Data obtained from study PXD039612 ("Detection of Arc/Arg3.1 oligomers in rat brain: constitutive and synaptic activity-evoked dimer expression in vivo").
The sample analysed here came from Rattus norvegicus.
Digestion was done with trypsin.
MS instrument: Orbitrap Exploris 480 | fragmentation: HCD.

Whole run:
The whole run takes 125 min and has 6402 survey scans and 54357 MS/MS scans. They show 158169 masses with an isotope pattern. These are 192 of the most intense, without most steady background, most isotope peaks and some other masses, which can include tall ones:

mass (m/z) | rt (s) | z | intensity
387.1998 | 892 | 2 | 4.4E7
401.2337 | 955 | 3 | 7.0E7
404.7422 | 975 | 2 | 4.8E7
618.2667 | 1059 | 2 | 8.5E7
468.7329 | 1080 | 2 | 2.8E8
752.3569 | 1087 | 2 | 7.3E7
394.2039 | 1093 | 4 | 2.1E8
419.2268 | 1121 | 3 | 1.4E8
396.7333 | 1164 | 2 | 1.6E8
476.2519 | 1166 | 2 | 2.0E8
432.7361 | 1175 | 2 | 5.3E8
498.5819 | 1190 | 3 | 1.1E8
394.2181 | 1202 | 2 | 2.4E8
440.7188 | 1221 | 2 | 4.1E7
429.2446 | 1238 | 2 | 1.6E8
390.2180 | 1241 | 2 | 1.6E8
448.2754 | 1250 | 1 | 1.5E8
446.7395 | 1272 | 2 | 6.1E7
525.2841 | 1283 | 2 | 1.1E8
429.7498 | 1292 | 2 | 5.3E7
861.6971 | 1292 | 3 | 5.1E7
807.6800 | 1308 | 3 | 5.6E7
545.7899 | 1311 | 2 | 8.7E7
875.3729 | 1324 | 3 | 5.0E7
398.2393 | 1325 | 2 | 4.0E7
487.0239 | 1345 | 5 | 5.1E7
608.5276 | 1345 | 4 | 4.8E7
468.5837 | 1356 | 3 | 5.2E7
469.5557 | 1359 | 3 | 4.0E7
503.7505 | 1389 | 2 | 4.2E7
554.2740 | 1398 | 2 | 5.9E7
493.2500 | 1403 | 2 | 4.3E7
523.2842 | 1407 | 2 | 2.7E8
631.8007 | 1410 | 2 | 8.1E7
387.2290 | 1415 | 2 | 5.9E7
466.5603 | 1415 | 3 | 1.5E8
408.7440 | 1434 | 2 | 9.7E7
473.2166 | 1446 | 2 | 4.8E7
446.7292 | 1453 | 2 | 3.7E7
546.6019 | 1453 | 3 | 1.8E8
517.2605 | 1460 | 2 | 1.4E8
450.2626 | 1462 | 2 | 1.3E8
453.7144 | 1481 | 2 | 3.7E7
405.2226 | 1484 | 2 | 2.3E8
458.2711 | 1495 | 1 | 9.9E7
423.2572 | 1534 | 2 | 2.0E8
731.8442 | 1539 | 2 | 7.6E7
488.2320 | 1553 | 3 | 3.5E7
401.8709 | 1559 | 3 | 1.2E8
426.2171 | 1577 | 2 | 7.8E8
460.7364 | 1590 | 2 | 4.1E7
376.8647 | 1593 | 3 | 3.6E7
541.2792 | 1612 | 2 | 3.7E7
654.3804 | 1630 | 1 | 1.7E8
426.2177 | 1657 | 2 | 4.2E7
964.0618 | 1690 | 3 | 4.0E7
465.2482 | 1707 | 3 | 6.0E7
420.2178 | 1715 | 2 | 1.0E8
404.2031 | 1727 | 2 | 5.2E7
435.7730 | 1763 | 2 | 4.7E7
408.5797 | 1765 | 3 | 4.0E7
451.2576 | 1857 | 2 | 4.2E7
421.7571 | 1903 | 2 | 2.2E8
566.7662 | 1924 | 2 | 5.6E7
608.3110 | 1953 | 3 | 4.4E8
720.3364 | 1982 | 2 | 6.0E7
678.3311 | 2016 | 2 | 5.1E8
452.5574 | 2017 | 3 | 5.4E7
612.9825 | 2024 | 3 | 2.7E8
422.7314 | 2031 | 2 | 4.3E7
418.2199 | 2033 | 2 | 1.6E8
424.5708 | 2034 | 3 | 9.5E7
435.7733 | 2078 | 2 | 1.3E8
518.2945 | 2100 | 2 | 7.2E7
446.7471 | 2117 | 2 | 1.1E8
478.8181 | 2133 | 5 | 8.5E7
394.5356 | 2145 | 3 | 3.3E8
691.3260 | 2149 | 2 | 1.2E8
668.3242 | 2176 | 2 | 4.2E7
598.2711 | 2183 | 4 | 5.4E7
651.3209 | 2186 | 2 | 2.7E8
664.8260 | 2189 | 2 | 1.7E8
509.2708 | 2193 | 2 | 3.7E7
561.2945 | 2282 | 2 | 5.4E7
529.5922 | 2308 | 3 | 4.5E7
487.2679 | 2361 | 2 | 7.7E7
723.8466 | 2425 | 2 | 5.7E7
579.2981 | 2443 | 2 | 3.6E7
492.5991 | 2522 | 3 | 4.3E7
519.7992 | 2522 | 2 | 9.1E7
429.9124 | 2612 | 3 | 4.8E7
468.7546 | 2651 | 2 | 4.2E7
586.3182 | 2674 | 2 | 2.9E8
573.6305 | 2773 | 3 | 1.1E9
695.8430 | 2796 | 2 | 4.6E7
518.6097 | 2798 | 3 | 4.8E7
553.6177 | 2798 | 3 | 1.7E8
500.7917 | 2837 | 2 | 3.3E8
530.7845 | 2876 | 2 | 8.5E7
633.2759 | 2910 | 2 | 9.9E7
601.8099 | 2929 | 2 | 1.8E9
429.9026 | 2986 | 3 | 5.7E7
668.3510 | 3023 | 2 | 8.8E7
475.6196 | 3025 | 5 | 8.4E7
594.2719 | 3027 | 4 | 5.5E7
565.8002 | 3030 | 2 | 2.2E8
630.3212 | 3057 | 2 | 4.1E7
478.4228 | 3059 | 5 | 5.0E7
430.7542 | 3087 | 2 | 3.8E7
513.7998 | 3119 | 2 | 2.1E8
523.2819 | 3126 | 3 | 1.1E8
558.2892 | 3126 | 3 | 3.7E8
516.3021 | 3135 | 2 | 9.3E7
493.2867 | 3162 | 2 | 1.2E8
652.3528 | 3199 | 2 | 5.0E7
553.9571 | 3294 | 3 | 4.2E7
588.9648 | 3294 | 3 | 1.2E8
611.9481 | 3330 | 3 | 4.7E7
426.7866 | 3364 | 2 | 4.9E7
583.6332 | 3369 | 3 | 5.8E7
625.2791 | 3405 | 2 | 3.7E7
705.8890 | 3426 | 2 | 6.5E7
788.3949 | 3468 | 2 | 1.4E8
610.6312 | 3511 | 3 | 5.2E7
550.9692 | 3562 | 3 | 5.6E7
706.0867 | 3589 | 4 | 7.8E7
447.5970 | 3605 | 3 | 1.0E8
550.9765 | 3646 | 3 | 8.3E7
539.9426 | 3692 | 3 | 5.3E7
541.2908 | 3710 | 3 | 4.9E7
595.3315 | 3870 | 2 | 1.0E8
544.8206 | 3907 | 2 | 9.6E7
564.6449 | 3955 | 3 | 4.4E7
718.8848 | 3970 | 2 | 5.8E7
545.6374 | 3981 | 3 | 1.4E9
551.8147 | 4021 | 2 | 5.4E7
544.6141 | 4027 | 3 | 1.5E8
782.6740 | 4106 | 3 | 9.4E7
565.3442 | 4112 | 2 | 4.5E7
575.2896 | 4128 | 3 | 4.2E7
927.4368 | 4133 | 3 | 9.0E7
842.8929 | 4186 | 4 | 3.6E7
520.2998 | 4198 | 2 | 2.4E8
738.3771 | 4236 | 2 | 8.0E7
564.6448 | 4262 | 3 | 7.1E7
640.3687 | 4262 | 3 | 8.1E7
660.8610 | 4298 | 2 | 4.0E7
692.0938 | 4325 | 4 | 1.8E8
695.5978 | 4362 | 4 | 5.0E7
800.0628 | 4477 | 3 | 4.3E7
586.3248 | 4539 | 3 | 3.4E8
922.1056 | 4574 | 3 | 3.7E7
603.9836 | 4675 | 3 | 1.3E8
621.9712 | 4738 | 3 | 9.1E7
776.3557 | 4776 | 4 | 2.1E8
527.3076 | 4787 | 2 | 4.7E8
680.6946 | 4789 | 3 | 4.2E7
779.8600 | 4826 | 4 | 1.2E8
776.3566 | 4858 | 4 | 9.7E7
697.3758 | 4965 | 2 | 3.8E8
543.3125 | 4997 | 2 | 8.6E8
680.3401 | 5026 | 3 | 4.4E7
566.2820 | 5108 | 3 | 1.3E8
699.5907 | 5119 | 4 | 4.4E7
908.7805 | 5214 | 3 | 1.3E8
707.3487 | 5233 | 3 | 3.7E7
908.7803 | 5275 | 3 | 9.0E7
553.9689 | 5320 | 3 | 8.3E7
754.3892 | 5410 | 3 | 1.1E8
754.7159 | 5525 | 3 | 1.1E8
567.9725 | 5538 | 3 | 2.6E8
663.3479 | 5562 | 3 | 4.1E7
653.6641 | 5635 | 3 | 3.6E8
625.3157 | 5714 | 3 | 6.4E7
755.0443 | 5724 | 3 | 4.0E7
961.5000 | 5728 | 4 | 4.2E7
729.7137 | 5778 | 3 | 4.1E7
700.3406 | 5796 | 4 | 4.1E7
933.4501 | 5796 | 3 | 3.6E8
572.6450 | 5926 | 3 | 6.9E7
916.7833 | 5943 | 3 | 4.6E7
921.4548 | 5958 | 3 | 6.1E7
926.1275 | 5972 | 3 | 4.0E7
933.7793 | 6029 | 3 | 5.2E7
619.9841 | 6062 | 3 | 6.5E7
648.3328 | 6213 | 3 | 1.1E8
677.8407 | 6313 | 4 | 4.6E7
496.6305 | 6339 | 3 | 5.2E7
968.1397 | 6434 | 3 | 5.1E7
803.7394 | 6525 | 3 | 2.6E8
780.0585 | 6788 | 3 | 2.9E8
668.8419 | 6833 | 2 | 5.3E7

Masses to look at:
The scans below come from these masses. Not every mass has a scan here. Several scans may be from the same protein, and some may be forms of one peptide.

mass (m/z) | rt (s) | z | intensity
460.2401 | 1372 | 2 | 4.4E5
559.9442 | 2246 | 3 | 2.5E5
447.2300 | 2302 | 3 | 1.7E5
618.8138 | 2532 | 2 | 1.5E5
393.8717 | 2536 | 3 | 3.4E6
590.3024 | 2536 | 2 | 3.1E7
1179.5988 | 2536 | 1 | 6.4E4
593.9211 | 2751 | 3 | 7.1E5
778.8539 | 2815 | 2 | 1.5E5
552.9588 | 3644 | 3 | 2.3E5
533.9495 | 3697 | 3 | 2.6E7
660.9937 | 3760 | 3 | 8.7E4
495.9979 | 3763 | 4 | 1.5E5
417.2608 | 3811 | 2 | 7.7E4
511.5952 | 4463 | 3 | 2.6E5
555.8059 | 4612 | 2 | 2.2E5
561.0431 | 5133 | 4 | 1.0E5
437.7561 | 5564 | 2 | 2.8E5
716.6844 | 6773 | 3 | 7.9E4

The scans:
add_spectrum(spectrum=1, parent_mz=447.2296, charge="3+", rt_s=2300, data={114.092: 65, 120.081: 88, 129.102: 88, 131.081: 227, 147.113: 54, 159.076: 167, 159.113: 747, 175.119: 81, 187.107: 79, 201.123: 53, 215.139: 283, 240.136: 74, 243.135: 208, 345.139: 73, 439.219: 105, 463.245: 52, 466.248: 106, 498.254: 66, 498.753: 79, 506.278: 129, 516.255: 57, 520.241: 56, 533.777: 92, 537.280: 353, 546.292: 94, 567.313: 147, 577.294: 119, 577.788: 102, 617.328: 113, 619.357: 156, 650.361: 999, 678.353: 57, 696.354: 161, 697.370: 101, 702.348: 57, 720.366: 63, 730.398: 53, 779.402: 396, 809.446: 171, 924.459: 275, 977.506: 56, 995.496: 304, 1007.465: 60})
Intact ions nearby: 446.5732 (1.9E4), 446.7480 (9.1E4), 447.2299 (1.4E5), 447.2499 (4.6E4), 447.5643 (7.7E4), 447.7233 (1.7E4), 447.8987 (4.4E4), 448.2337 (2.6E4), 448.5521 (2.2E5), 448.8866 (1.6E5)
Peak annotations: 147.113 is y(1) +K, 439.219 is y(3) +YE, 567.313 is y(4) +K, 696.354 is y(5) +E, 809.446 is y(6) +L, 924.459 is y(7) +D, 995.496 is y(8) +A, 498.254 is y(8)^2, 533.777 is y(9)^2 +A, 577.294 is y(10)^2 +S, 187.107 is b(2) +SV, 129.102 is y(1)-H2O, 678.353 is y(5)-H2O, 977.506 is y(8)-H2O, 159.113 is a(2), 345.139 is internal-SAAD, 498.753 is y(8)^2+i
Best match: SVSAADLEKYEK, 0.99

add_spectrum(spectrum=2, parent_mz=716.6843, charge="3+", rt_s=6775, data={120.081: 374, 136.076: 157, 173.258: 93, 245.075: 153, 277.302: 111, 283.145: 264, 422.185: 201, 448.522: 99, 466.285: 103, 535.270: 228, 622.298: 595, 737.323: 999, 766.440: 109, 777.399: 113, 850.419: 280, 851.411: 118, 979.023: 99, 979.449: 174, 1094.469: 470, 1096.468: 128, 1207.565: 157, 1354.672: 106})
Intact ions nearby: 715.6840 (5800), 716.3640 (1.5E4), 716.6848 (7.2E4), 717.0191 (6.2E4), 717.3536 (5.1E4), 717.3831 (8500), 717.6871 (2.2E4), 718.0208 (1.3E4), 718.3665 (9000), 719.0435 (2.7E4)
Peak annotations: 422.185 is y(3) +C[Carbamidomethyl]SR, 535.270 is y(4) +I, 622.298 is y(5) +S, 737.323 is y(6) +D, 850.419 is y(7) +I, 979.449 is y(8) +E, 1094.469 is y(9) +D, 1207.565 is y(10) +I, 283.145 is a(2), 245.075 is internal-DE, 120.081 is Imm-F, 136.076 is Imm-Y
Best match: FYAPTTIFIDEIDSIC[Carbamidomethyl]SR, 0.90

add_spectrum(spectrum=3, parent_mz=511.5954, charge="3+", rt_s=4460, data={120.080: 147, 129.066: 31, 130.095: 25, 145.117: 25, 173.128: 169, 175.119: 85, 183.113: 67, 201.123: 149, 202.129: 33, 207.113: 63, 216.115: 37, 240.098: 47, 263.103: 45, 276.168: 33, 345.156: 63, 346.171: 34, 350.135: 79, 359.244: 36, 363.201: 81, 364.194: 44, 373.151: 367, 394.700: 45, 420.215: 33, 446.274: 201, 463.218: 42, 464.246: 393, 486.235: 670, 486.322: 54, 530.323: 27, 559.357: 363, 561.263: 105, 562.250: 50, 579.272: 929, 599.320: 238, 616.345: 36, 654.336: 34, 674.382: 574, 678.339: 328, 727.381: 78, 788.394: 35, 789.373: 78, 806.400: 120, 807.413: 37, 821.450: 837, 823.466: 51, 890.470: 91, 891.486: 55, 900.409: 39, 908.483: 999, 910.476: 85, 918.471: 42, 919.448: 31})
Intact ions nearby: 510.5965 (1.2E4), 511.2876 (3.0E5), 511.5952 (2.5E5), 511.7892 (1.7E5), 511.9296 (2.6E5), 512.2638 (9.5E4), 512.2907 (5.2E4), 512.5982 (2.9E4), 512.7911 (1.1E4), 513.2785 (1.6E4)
Peak annotations: 175.119 is y(1) +R, 276.168 is y(2) +T, 363.201 is y(3) +S, 464.246 is y(4) +T, 579.272 is y(5) +D, 678.339 is y(6) +V, 806.400 is y(7) +Q, 373.151 is b(2) +[Carbamidomethyl]-WE, 486.235 is b(3) +L, 599.320 is b(4) +L, 727.381 is b(5) +Q, 346.171 is y(3)-NH3, 561.263 is y(5)-H2O, 562.250 is y(5)-NH3, 788.394 is y(7)-H2O, 789.373 is y(7)-NH3, 394.700 is y(7)-H2O^2, 216.115 is a(1), 345.156 is a(2)
Best match: [Carbamidomethyl]-WELLQQVDTSTR, 0.75

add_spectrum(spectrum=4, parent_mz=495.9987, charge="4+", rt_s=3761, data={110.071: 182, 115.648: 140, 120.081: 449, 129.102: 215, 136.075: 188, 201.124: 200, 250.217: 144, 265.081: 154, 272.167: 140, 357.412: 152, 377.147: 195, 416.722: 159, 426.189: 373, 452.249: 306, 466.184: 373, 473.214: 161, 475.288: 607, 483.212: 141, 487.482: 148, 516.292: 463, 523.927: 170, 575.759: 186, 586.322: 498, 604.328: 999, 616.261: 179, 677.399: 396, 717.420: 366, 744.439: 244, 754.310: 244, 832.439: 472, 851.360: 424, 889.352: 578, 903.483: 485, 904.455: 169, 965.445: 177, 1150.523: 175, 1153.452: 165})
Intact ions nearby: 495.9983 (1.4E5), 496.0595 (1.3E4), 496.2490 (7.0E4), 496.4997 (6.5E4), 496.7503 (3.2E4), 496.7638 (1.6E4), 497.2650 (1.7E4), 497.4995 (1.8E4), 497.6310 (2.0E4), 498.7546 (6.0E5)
Peak annotations: 475.288 is y(4), 604.328 is y(5) +E, 717.420 is y(6) +L, 832.439 is y(7) +D, 416.722 is y(7)^2, 903.483 is y(8) +A, 452.249 is y(8)^2, 523.927 is y(13)^3, 483.212 is b(8)^2, 129.102 is y(1)-H2O, 586.322 is y(5)-H2O, 201.124 is internal-SI, 110.071 is Imm-H
Best match: NPSIHWDDIADLEEAKK, 0.90

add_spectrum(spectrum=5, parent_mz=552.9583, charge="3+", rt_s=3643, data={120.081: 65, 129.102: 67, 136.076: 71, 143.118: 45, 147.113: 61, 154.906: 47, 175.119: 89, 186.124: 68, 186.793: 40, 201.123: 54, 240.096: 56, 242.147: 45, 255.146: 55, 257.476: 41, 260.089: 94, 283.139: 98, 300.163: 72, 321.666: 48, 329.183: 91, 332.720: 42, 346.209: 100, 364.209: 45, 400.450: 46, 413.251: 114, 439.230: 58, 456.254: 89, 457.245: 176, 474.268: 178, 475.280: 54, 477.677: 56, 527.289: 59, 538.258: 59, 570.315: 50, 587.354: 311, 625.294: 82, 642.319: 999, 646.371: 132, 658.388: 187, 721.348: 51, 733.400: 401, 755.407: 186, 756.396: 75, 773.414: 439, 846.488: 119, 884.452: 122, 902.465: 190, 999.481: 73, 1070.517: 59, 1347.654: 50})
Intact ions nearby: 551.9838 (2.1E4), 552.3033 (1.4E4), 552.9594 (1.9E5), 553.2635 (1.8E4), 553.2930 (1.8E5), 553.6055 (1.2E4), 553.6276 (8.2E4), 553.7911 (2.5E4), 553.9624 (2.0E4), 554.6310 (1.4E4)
Peak annotations: 147.113 is y(1) +K, 346.209 is y(3) +QA, 474.268 is y(4) +Q, 587.354 is y(5) +L, 658.388 is y(6) +A, 773.414 is y(7) +D, 902.465 is y(8) +E, 300.163 is b(2) +[Carbamidomethyl]-NK, 413.251 is b(3) +L, 527.289 is b(4) +N, 642.319 is b(5) +D, 321.666 is b(5)^2, 755.407 is b(6) +L, 884.452 is b(7) +E, 999.481 is b(8) +D, 1070.517 is b(9) +A, 129.102 is y(1)-H2O, 201.123 is y(2)-NH3, 329.183 is y(3)-NH3, 456.254 is y(4)-H2O, 457.245 is y(4)-NH3, 570.315 is y(5)-NH3, 756.396 is y(7)-NH3, 283.139 is b(2)-NH3, 255.146 is b(4)-H2O^2, 625.294 is b(5)-NH3
Best match: [Carbamidomethyl]-NKLNDLEDALQQAK, 0.45 / NK[Carbamidomethyl]LNDLEDALQQAK, 0.30
Same sequence; the site is what is uncertain.

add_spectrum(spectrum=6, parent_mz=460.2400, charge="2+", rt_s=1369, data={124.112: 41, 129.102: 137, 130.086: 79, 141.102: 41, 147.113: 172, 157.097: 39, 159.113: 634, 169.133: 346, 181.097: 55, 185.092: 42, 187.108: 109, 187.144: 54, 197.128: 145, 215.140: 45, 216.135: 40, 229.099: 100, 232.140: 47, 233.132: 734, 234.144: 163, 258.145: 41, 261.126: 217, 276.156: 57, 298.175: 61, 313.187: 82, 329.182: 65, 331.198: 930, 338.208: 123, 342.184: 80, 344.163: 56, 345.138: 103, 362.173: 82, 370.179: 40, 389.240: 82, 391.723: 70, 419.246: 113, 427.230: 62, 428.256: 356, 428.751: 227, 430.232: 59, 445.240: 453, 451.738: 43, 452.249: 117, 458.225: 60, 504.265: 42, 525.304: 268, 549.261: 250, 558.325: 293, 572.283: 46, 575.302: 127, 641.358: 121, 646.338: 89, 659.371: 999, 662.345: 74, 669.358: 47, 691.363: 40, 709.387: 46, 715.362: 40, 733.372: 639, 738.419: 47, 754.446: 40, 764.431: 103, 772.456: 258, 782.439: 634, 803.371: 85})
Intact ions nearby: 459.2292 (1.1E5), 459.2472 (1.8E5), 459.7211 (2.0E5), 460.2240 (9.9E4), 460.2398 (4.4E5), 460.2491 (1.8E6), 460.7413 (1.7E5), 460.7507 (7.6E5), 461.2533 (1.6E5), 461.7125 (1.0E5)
Relative to scan 1, this peptide measures about 420.20 Da lighter. Recurring here: scan 1's b(2) and y(1). Moved by the same mass: scan 1's y(5) to 276.156 (y(2) here), y(6) to 389.240 (y(3) here), y(7) to 504.265 (y(4) here), y(8) to 575.302 (y(5) here).
Peak annotations: 147.113 is y(1) +K, 276.156 is y(2) +E, 389.240 is y(3) +L, 504.265 is y(4) +D, 575.302 is y(5) +A, 646.338 is y(6) +A, 733.372 is y(7) +S, 187.108 is b(2) +SV, 129.102 is y(1)-H2O, 130.086 is y(1)-NH3, 258.145 is y(2)-H2O, 715.362 is y(7)-H2O, 159.113 is a(2)
Best match: SVSAADLEK, 0.99
Looks chimeric with: M[Oxidation]LTINPSK, charge 2, m/z 460.25; its peaks: 234.144 is y(2), 261.126 is b(2), 331.198 is y(3), 362.173 is b(3), 445.240 is y(4), 558.325 is y(5), 659.371 is y(6), 772.456 is y(7)

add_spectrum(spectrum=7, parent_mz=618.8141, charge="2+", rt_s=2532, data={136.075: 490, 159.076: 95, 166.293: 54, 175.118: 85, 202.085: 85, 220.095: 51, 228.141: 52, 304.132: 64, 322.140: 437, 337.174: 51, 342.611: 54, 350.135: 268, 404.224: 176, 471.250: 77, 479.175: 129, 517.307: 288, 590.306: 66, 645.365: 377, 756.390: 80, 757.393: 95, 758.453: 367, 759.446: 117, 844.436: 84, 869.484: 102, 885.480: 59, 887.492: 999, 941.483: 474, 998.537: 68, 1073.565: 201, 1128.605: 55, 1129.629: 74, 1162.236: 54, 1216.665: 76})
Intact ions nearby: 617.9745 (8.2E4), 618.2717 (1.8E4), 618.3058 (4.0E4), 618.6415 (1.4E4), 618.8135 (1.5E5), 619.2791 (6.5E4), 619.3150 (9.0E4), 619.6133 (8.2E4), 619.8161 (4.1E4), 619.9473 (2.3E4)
Peak annotations: 175.118 is y(1) +R, 404.224 is y(4) +TAG, 517.307 is y(5) +I, 645.365 is y(6) +Q, 758.453 is y(7) +L, 887.492 is y(8) +E, 1073.565 is y(9) +E[Carbamidomethyl], 350.135 is b(2) +YE[Carbamidomethyl], 479.175 is b(3) +E, 869.484 is y(8)-H2O, 322.140 is a(2), 136.075 is Imm-Y
Best match: YE[Carbamidomethyl]ELQITAGR, 0.60 / [Carbamidomethyl]-YEELQITAGR, 0.30
Same sequence; the site is what is uncertain.

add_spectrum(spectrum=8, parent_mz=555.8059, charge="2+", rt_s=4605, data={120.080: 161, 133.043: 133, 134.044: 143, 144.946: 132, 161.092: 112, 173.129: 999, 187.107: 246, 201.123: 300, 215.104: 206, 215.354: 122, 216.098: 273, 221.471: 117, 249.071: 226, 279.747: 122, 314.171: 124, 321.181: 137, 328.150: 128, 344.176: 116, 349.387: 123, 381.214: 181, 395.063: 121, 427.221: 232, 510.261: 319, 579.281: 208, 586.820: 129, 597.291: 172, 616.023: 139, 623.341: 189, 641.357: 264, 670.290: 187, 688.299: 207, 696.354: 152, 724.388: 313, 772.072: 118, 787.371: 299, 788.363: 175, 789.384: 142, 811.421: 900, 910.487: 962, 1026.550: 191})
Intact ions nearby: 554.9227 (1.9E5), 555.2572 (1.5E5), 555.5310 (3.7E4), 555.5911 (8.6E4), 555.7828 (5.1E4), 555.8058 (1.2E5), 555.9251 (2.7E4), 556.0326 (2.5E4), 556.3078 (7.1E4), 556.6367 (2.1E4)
Peak annotations: 381.214 is y(3) +SFK, 510.261 is y(4) +E, 623.341 is y(5) +L, 724.388 is y(6) +T, 811.421 is y(7) +S, 910.487 is y(8) +V, 201.123 is b(2) +SI, 173.129 is a(2), 187.107 is internal-VS, 120.080 is Imm-F
Best match: SIVSTLESFK, 0.99

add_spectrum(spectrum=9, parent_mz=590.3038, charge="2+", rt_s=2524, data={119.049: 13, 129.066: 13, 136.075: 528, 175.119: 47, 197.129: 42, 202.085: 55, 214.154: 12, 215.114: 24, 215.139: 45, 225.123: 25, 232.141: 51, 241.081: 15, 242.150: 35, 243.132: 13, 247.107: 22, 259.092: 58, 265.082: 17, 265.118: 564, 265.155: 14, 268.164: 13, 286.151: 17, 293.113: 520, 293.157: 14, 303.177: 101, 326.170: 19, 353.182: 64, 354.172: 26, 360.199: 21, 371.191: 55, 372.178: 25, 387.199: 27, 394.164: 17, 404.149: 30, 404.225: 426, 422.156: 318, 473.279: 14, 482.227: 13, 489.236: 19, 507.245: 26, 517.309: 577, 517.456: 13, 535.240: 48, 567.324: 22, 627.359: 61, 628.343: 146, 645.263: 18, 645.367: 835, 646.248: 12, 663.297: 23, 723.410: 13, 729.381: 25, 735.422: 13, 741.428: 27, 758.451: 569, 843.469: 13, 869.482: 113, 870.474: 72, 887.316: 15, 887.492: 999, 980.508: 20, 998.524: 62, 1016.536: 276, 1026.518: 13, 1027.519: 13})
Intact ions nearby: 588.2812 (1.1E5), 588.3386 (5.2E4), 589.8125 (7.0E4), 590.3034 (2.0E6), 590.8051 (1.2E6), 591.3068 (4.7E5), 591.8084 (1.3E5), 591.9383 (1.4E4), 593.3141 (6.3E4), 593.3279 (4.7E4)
Peak annotations: 175.119 is y(1) +R, 232.141 is y(2) +G, 303.177 is y(3) +A, 404.225 is y(4) +T, 517.309 is y(5) +I, 645.367 is y(6) +Q, 758.451 is y(7) +L, 887.492 is y(8) +E, 1016.536 is y(9) +E, 293.113 is b(2) +YE, 422.156 is b(3) +E, 535.240 is b(4) +L, 663.297 is b(5) +Q, 215.114 is y(2)-NH3, 286.151 is y(3)-NH3, 387.199 is y(4)-NH3, 627.359 is y(6)-H2O, 628.343 is y(6)-NH3, 741.428 is y(7)-NH3, 869.482 is y(8)-H2O, 870.474 is y(8)-NH3, 998.524 is y(9)-H2O, 404.149 is b(3)-H2O, 265.118 is a(2), 394.164 is a(3), 507.245 is a(4), 129.066 is internal-AG, 197.129 is internal-IT-H2O, 214.154 is internal-LQ-CO, 215.139 is internal-IT, 225.123 is internal-EL-H2O, 241.081 is internal-EE-H2O, 242.150 is internal-LQ, 243.132 is internal-EL, 259.092 is internal-EE, 353.182 is internal-ELQ-H2O, 371.191 is internal-ELQ, 372.178 is internal-EEL, 136.075 is Imm-Y
Best match: YEELQITAGR, 0.99

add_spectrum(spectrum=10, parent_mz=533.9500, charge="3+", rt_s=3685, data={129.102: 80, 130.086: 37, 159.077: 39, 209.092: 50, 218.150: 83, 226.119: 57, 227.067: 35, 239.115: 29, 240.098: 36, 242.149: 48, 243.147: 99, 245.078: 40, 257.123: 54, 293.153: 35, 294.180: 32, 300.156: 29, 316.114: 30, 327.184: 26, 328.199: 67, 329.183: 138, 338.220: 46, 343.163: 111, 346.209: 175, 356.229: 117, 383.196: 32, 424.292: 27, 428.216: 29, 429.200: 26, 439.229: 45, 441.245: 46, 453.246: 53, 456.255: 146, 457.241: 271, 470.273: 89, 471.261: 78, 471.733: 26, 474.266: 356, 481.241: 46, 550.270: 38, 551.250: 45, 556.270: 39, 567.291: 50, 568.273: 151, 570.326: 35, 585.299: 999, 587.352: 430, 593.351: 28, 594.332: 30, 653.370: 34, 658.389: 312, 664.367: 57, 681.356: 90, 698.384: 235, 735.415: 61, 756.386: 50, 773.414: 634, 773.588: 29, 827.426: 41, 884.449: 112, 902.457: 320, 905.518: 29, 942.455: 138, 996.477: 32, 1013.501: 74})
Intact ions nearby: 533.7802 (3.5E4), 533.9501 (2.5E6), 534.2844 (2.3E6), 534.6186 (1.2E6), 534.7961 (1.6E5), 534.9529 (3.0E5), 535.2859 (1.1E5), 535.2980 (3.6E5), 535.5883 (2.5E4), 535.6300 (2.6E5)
Peak annotations: 218.150 is y(2) +AK, 346.209 is y(3) +Q, 474.266 is y(4) +Q, 587.352 is y(5) +L, 294.180 is y(5)^2, 658.389 is y(6) +A, 773.414 is y(7) +D, 902.457 is y(8) +E, 243.147 is b(2) +NK, 356.229 is b(3) +L, 470.273 is b(4) +N, 585.299 is b(5) +D, 293.153 is b(5)^2, 698.384 is b(6) +L, 827.426 is b(7) +E, 942.455 is b(8) +D, 471.733 is b(8)^2, 1013.501 is b(9) +A, 129.102 is y(1)-H2O, 130.086 is y(1)-NH3, 328.199 is y(3)-H2O, 329.183 is y(3)-NH3, 456.255 is y(4)-H2O, 457.241 is y(4)-NH3, 570.326 is y(5)-NH3, 756.386 is y(7)-NH3, 884.449 is y(8)-H2O, 226.119 is b(2)-NH3, 338.220 is b(3)-H2O, 453.246 is b(4)-NH3, 567.291 is b(5)-H2O, 568.273 is b(5)-NH3, 681.356 is b(6)-NH3, 227.067 is internal-ED-H2O, 242.149 is internal-LQ, 245.078 is internal-ED, 257.123 is internal-QQ, 300.156 is internal-DAL, 316.114 is internal-EDA, 343.163 is internal-LND, 428.216 is internal-DALQ, 429.200 is internal-LEDA, 441.245 is internal-ALQQ
Best match: NKLNDLEDALQQAK, 0.99

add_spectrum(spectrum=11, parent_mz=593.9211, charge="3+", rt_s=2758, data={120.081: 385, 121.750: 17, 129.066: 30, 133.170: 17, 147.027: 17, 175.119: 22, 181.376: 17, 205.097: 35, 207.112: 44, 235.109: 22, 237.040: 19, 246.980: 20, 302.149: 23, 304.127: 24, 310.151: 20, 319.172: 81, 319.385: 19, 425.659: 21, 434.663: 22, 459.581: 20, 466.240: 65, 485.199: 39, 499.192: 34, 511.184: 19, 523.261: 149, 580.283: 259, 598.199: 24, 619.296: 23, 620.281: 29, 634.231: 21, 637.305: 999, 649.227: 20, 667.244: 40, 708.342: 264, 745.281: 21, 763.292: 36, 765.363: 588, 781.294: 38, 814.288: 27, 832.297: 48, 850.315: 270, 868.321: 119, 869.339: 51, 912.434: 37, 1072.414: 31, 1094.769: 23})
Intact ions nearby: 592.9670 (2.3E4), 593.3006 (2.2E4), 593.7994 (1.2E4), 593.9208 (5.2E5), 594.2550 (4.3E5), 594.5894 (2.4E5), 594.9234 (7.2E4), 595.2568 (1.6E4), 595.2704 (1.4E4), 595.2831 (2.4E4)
Peak annotations: 175.119 is y(1) +R, 319.172 is y(3) +GS, 466.240 is y(4) +F, 523.261 is y(5) +G, 580.283 is y(6) +G, 637.305 is y(7) +G, 708.342 is y(8) +A, 765.363 is y(9) +G, 912.434 is y(10) +F, 235.109 is b(2) +FS, 667.244 is b(7), 781.294 is b(9) +GG, 868.321 is b(10) +S, 1072.414 is b(12) +FG, 302.149 is y(3)-NH3, 619.296 is y(7)-H2O, 620.281 is y(7)-NH3, 310.151 is y(7)-H2O^2, 304.127 is b(3)-H2O, 850.315 is b(10)-H2O, 207.112 is a(2), 129.066 is internal-GA, 205.097 is internal-FG, 120.081 is Imm-F
Best match: FSSC[Propionamide]GGGGGSFGAGGGFGSR, 0.70

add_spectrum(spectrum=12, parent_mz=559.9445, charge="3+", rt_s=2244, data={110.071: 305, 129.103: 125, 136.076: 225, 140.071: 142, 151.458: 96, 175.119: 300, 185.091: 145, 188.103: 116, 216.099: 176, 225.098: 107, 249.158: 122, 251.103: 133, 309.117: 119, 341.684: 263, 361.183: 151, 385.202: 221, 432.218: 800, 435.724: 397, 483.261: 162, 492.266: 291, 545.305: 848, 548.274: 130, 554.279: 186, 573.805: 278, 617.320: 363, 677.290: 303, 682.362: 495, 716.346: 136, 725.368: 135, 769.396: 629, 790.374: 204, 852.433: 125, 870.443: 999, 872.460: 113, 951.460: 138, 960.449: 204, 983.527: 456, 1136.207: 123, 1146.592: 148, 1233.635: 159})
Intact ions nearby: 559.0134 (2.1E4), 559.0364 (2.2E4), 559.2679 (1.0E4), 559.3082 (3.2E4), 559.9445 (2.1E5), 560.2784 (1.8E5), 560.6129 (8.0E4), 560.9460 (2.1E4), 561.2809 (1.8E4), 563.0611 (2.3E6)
Peak annotations: 175.119 is y(1) +R, 361.183 is y(3) +AD, 432.218 is y(4) +A, 545.305 is y(5) +L, 682.362 is y(6) +H, 341.684 is y(6)^2, 769.396 is y(7) +S, 385.202 is y(7)^2, 870.443 is y(8) +T, 435.724 is y(8)^2, 983.527 is y(9) +L, 492.266 is y(9)^2, 1146.592 is y(10) +Y, 573.805 is y(10)^2, 1233.635 is y(11) +S, 617.320 is y(11)^2, 852.433 is y(8)-H2O, 483.261 is y(9)-H2O^2, 716.346 is y(13)-NH3^2, 677.290 is b(6)-H2O, 790.374 is b(7)-H2O, 188.103 is internal-TN-CO, 216.099 is internal-TN, 225.098 is internal-SH, 251.103 is internal-SY, 110.071 is Imm-H, 136.076 is Imm-Y
Best match: QTNTSYLTSHLAADR, 0.99

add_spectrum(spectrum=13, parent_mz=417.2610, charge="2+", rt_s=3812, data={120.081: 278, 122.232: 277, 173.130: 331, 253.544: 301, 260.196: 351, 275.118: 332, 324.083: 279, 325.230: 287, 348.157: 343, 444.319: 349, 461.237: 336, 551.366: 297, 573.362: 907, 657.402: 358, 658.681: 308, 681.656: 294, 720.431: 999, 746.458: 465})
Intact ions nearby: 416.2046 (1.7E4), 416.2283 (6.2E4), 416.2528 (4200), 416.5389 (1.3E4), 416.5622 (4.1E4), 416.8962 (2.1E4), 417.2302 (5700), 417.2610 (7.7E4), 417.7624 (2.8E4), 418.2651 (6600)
Peak annotations: 260.196 is y(2) +IK, 444.319 is y(4) +AL, 573.362 is y(5) +E, 720.431 is y(6) +F, 461.237 is b(4), 348.157 is internal-FEA, 120.081 is Imm-F
Best match: LFEALIK, 0.50 / IFEALIK, 0.50
Leucine and isoleucine cannot be told apart here.

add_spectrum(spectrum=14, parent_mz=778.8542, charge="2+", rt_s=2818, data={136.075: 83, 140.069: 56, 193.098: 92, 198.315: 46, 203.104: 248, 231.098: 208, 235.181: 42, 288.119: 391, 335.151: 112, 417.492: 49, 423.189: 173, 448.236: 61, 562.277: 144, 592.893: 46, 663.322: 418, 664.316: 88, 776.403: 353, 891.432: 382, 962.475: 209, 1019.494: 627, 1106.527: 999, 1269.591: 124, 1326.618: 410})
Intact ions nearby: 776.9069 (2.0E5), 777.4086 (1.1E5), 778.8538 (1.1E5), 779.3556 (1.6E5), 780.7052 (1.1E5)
Peak annotations: 335.151 is y(2) +C[Carbamidomethyl]R, 448.236 is y(3) +I, 562.277 is y(4) +N, 663.322 is y(5) +T, 776.403 is y(6) +I, 891.432 is y(7) +D, 962.475 is y(8) +A, 1019.494 is y(9) +G, 1106.527 is y(10) +S, 1269.591 is y(11) +Y, 1326.618 is y(12) +G, 231.098 is b(2) +TE, 288.119 is b(3) +G, 203.104 is a(2), 136.075 is Imm-Y
Best match: TEGYSGADITNIC[Carbamidomethyl]R, 0.99

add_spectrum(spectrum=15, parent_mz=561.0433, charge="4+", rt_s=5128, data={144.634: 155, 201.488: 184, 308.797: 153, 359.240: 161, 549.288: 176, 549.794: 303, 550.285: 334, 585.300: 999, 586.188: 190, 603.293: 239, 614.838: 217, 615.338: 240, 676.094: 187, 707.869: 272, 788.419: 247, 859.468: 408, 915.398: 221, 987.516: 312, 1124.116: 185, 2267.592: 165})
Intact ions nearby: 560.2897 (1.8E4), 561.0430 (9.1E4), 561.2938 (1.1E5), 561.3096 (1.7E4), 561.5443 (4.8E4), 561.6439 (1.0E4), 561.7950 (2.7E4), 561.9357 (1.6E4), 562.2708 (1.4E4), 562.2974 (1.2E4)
Peak annotations: 359.240 is y(3) +LAR, 788.419 is y(6) +K[Carbamidomethyl]ED, 859.468 is y(7) +A, 987.516 is y(8) +Q, 614.838 is y(10)^2 +LQ, 707.869 is y(12)^2 +DA, 585.300 is b(5), 549.288 is y(9)-H2O^2, 615.338 is y(10)^2+i
Best match: NKLNDLEDALQQAK[Carbamidomethyl]EDLAR, 0.20 / NKLNDLEDALQQAKED[Carbamidomethyl]LAR, 0.10 / NKLNDLEDALQQAKE[Carbamidomethyl]DLAR, 0.05
Same sequence; the site is what is uncertain.

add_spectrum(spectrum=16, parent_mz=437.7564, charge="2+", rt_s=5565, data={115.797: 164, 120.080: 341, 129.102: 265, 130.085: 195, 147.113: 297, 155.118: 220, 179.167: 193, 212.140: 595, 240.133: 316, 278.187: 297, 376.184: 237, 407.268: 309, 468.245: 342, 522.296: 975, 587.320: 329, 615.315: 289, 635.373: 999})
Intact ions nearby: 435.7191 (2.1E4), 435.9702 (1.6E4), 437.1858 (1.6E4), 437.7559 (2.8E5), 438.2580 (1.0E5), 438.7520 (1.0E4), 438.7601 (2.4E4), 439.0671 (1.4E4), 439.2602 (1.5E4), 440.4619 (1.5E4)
Peak annotations: 147.113 is y(1) +K, 407.268 is y(3) +FL, 522.296 is y(4) +D, 635.373 is y(5) +L, 240.133 is b(2) +[Gln->pyro-Glu]-QK, 468.245 is b(4) +LD, 615.315 is b(5) +F, 129.102 is y(1)-H2O, 130.085 is y(1)-NH3, 212.140 is a(2), 587.320 is a(5), 376.184 is internal-LDF, 120.080 is Imm-F
Best match: [Gln->pyro-Glu]-QKLDFLK, 0.99

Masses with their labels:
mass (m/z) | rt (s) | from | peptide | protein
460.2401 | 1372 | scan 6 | SVSAADLEK | Katnal1
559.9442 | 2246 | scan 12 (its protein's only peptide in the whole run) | QTNTSYLTSHLAADR | Csnk1g1 (rests on one peptide)
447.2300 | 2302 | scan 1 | SVSAADLEKYEK | Katnal1
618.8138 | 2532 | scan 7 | YE[Carbamidomethyl]ELQITAGR (site uncertain) | KRT1 of Homo sapiens (or a close relative), a contaminant
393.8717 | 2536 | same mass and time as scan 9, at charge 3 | YEELQITAGR | KRT1 of Homo sapiens (or a close relative), a contaminant
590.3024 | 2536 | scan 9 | YEELQITAGR | KRT1 of Homo sapiens (or a close relative), a contaminant
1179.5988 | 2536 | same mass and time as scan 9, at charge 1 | YEELQITAGR | KRT1 of Homo sapiens (or a close relative), a contaminant
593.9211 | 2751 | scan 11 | FSSC[Propionamide]GGGGGSFGAGGGFGSR (uncertain) | KRT1 of Homo sapiens (or a close relative), a contaminant, if the peptide is right
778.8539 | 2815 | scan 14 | TEGYSGADITNIC[Carbamidomethyl]R | Katnal1
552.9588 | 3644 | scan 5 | [Carbamidomethyl]-NKLNDLEDALQQAK (only a guess) | KRT1 of Homo sapiens (or a close relative), a contaminant, if the peptide is right
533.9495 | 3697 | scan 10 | NKLNDLEDALQQAK | KRT1 of Homo sapiens (or a close relative), a contaminant
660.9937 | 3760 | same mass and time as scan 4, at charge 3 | NPSIHWDDIADLEEAKK | Katnal1
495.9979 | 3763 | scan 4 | NPSIHWDDIADLEEAKK | Katnal1
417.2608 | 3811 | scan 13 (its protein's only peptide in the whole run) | LFEALIK (I or L uncertain) | Cep350 (rests on one peptide)
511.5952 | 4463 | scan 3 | [Carbamidomethyl]-WELLQQVDTSTR (uncertain) | KRT1 of Homo sapiens (or a close relative), a contaminant, if the peptide is right
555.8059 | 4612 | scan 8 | SIVSTLESFK | Katnal1
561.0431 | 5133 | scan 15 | NKLNDLEDALQQAK[Carbamidomethyl]EDLAR (only a guess) | KRT1 of Homo sapiens (or a close relative), a contaminant, if the peptide is right
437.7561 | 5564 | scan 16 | [Gln->pyro-Glu]-QKLDFLK | Tm9sf2
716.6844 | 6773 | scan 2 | FYAPTTIFIDEIDSIC[Carbamidomethyl]SR | Katnal1

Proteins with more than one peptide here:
- Scans 1, 2, 4, 6, 8 and 14: 6 peptides of Katanin p60 ATPase-containing subunit A-like 1 (Katnal1, Q5XIK7). These scans cover residues 68-77, 200-216, 296-313, 410-423 and 469-480 of its 488 residues.
- Scans 7, 9 and 10: 2 peptides of Keratin, type II cytoskeletal 1 (KRT1, P04264, Homo sapiens), a common contaminant. These scans cover residues 377-386 and 442-455 of its 644 residues. Scans 3, 5, 11 and 15 may belong here too.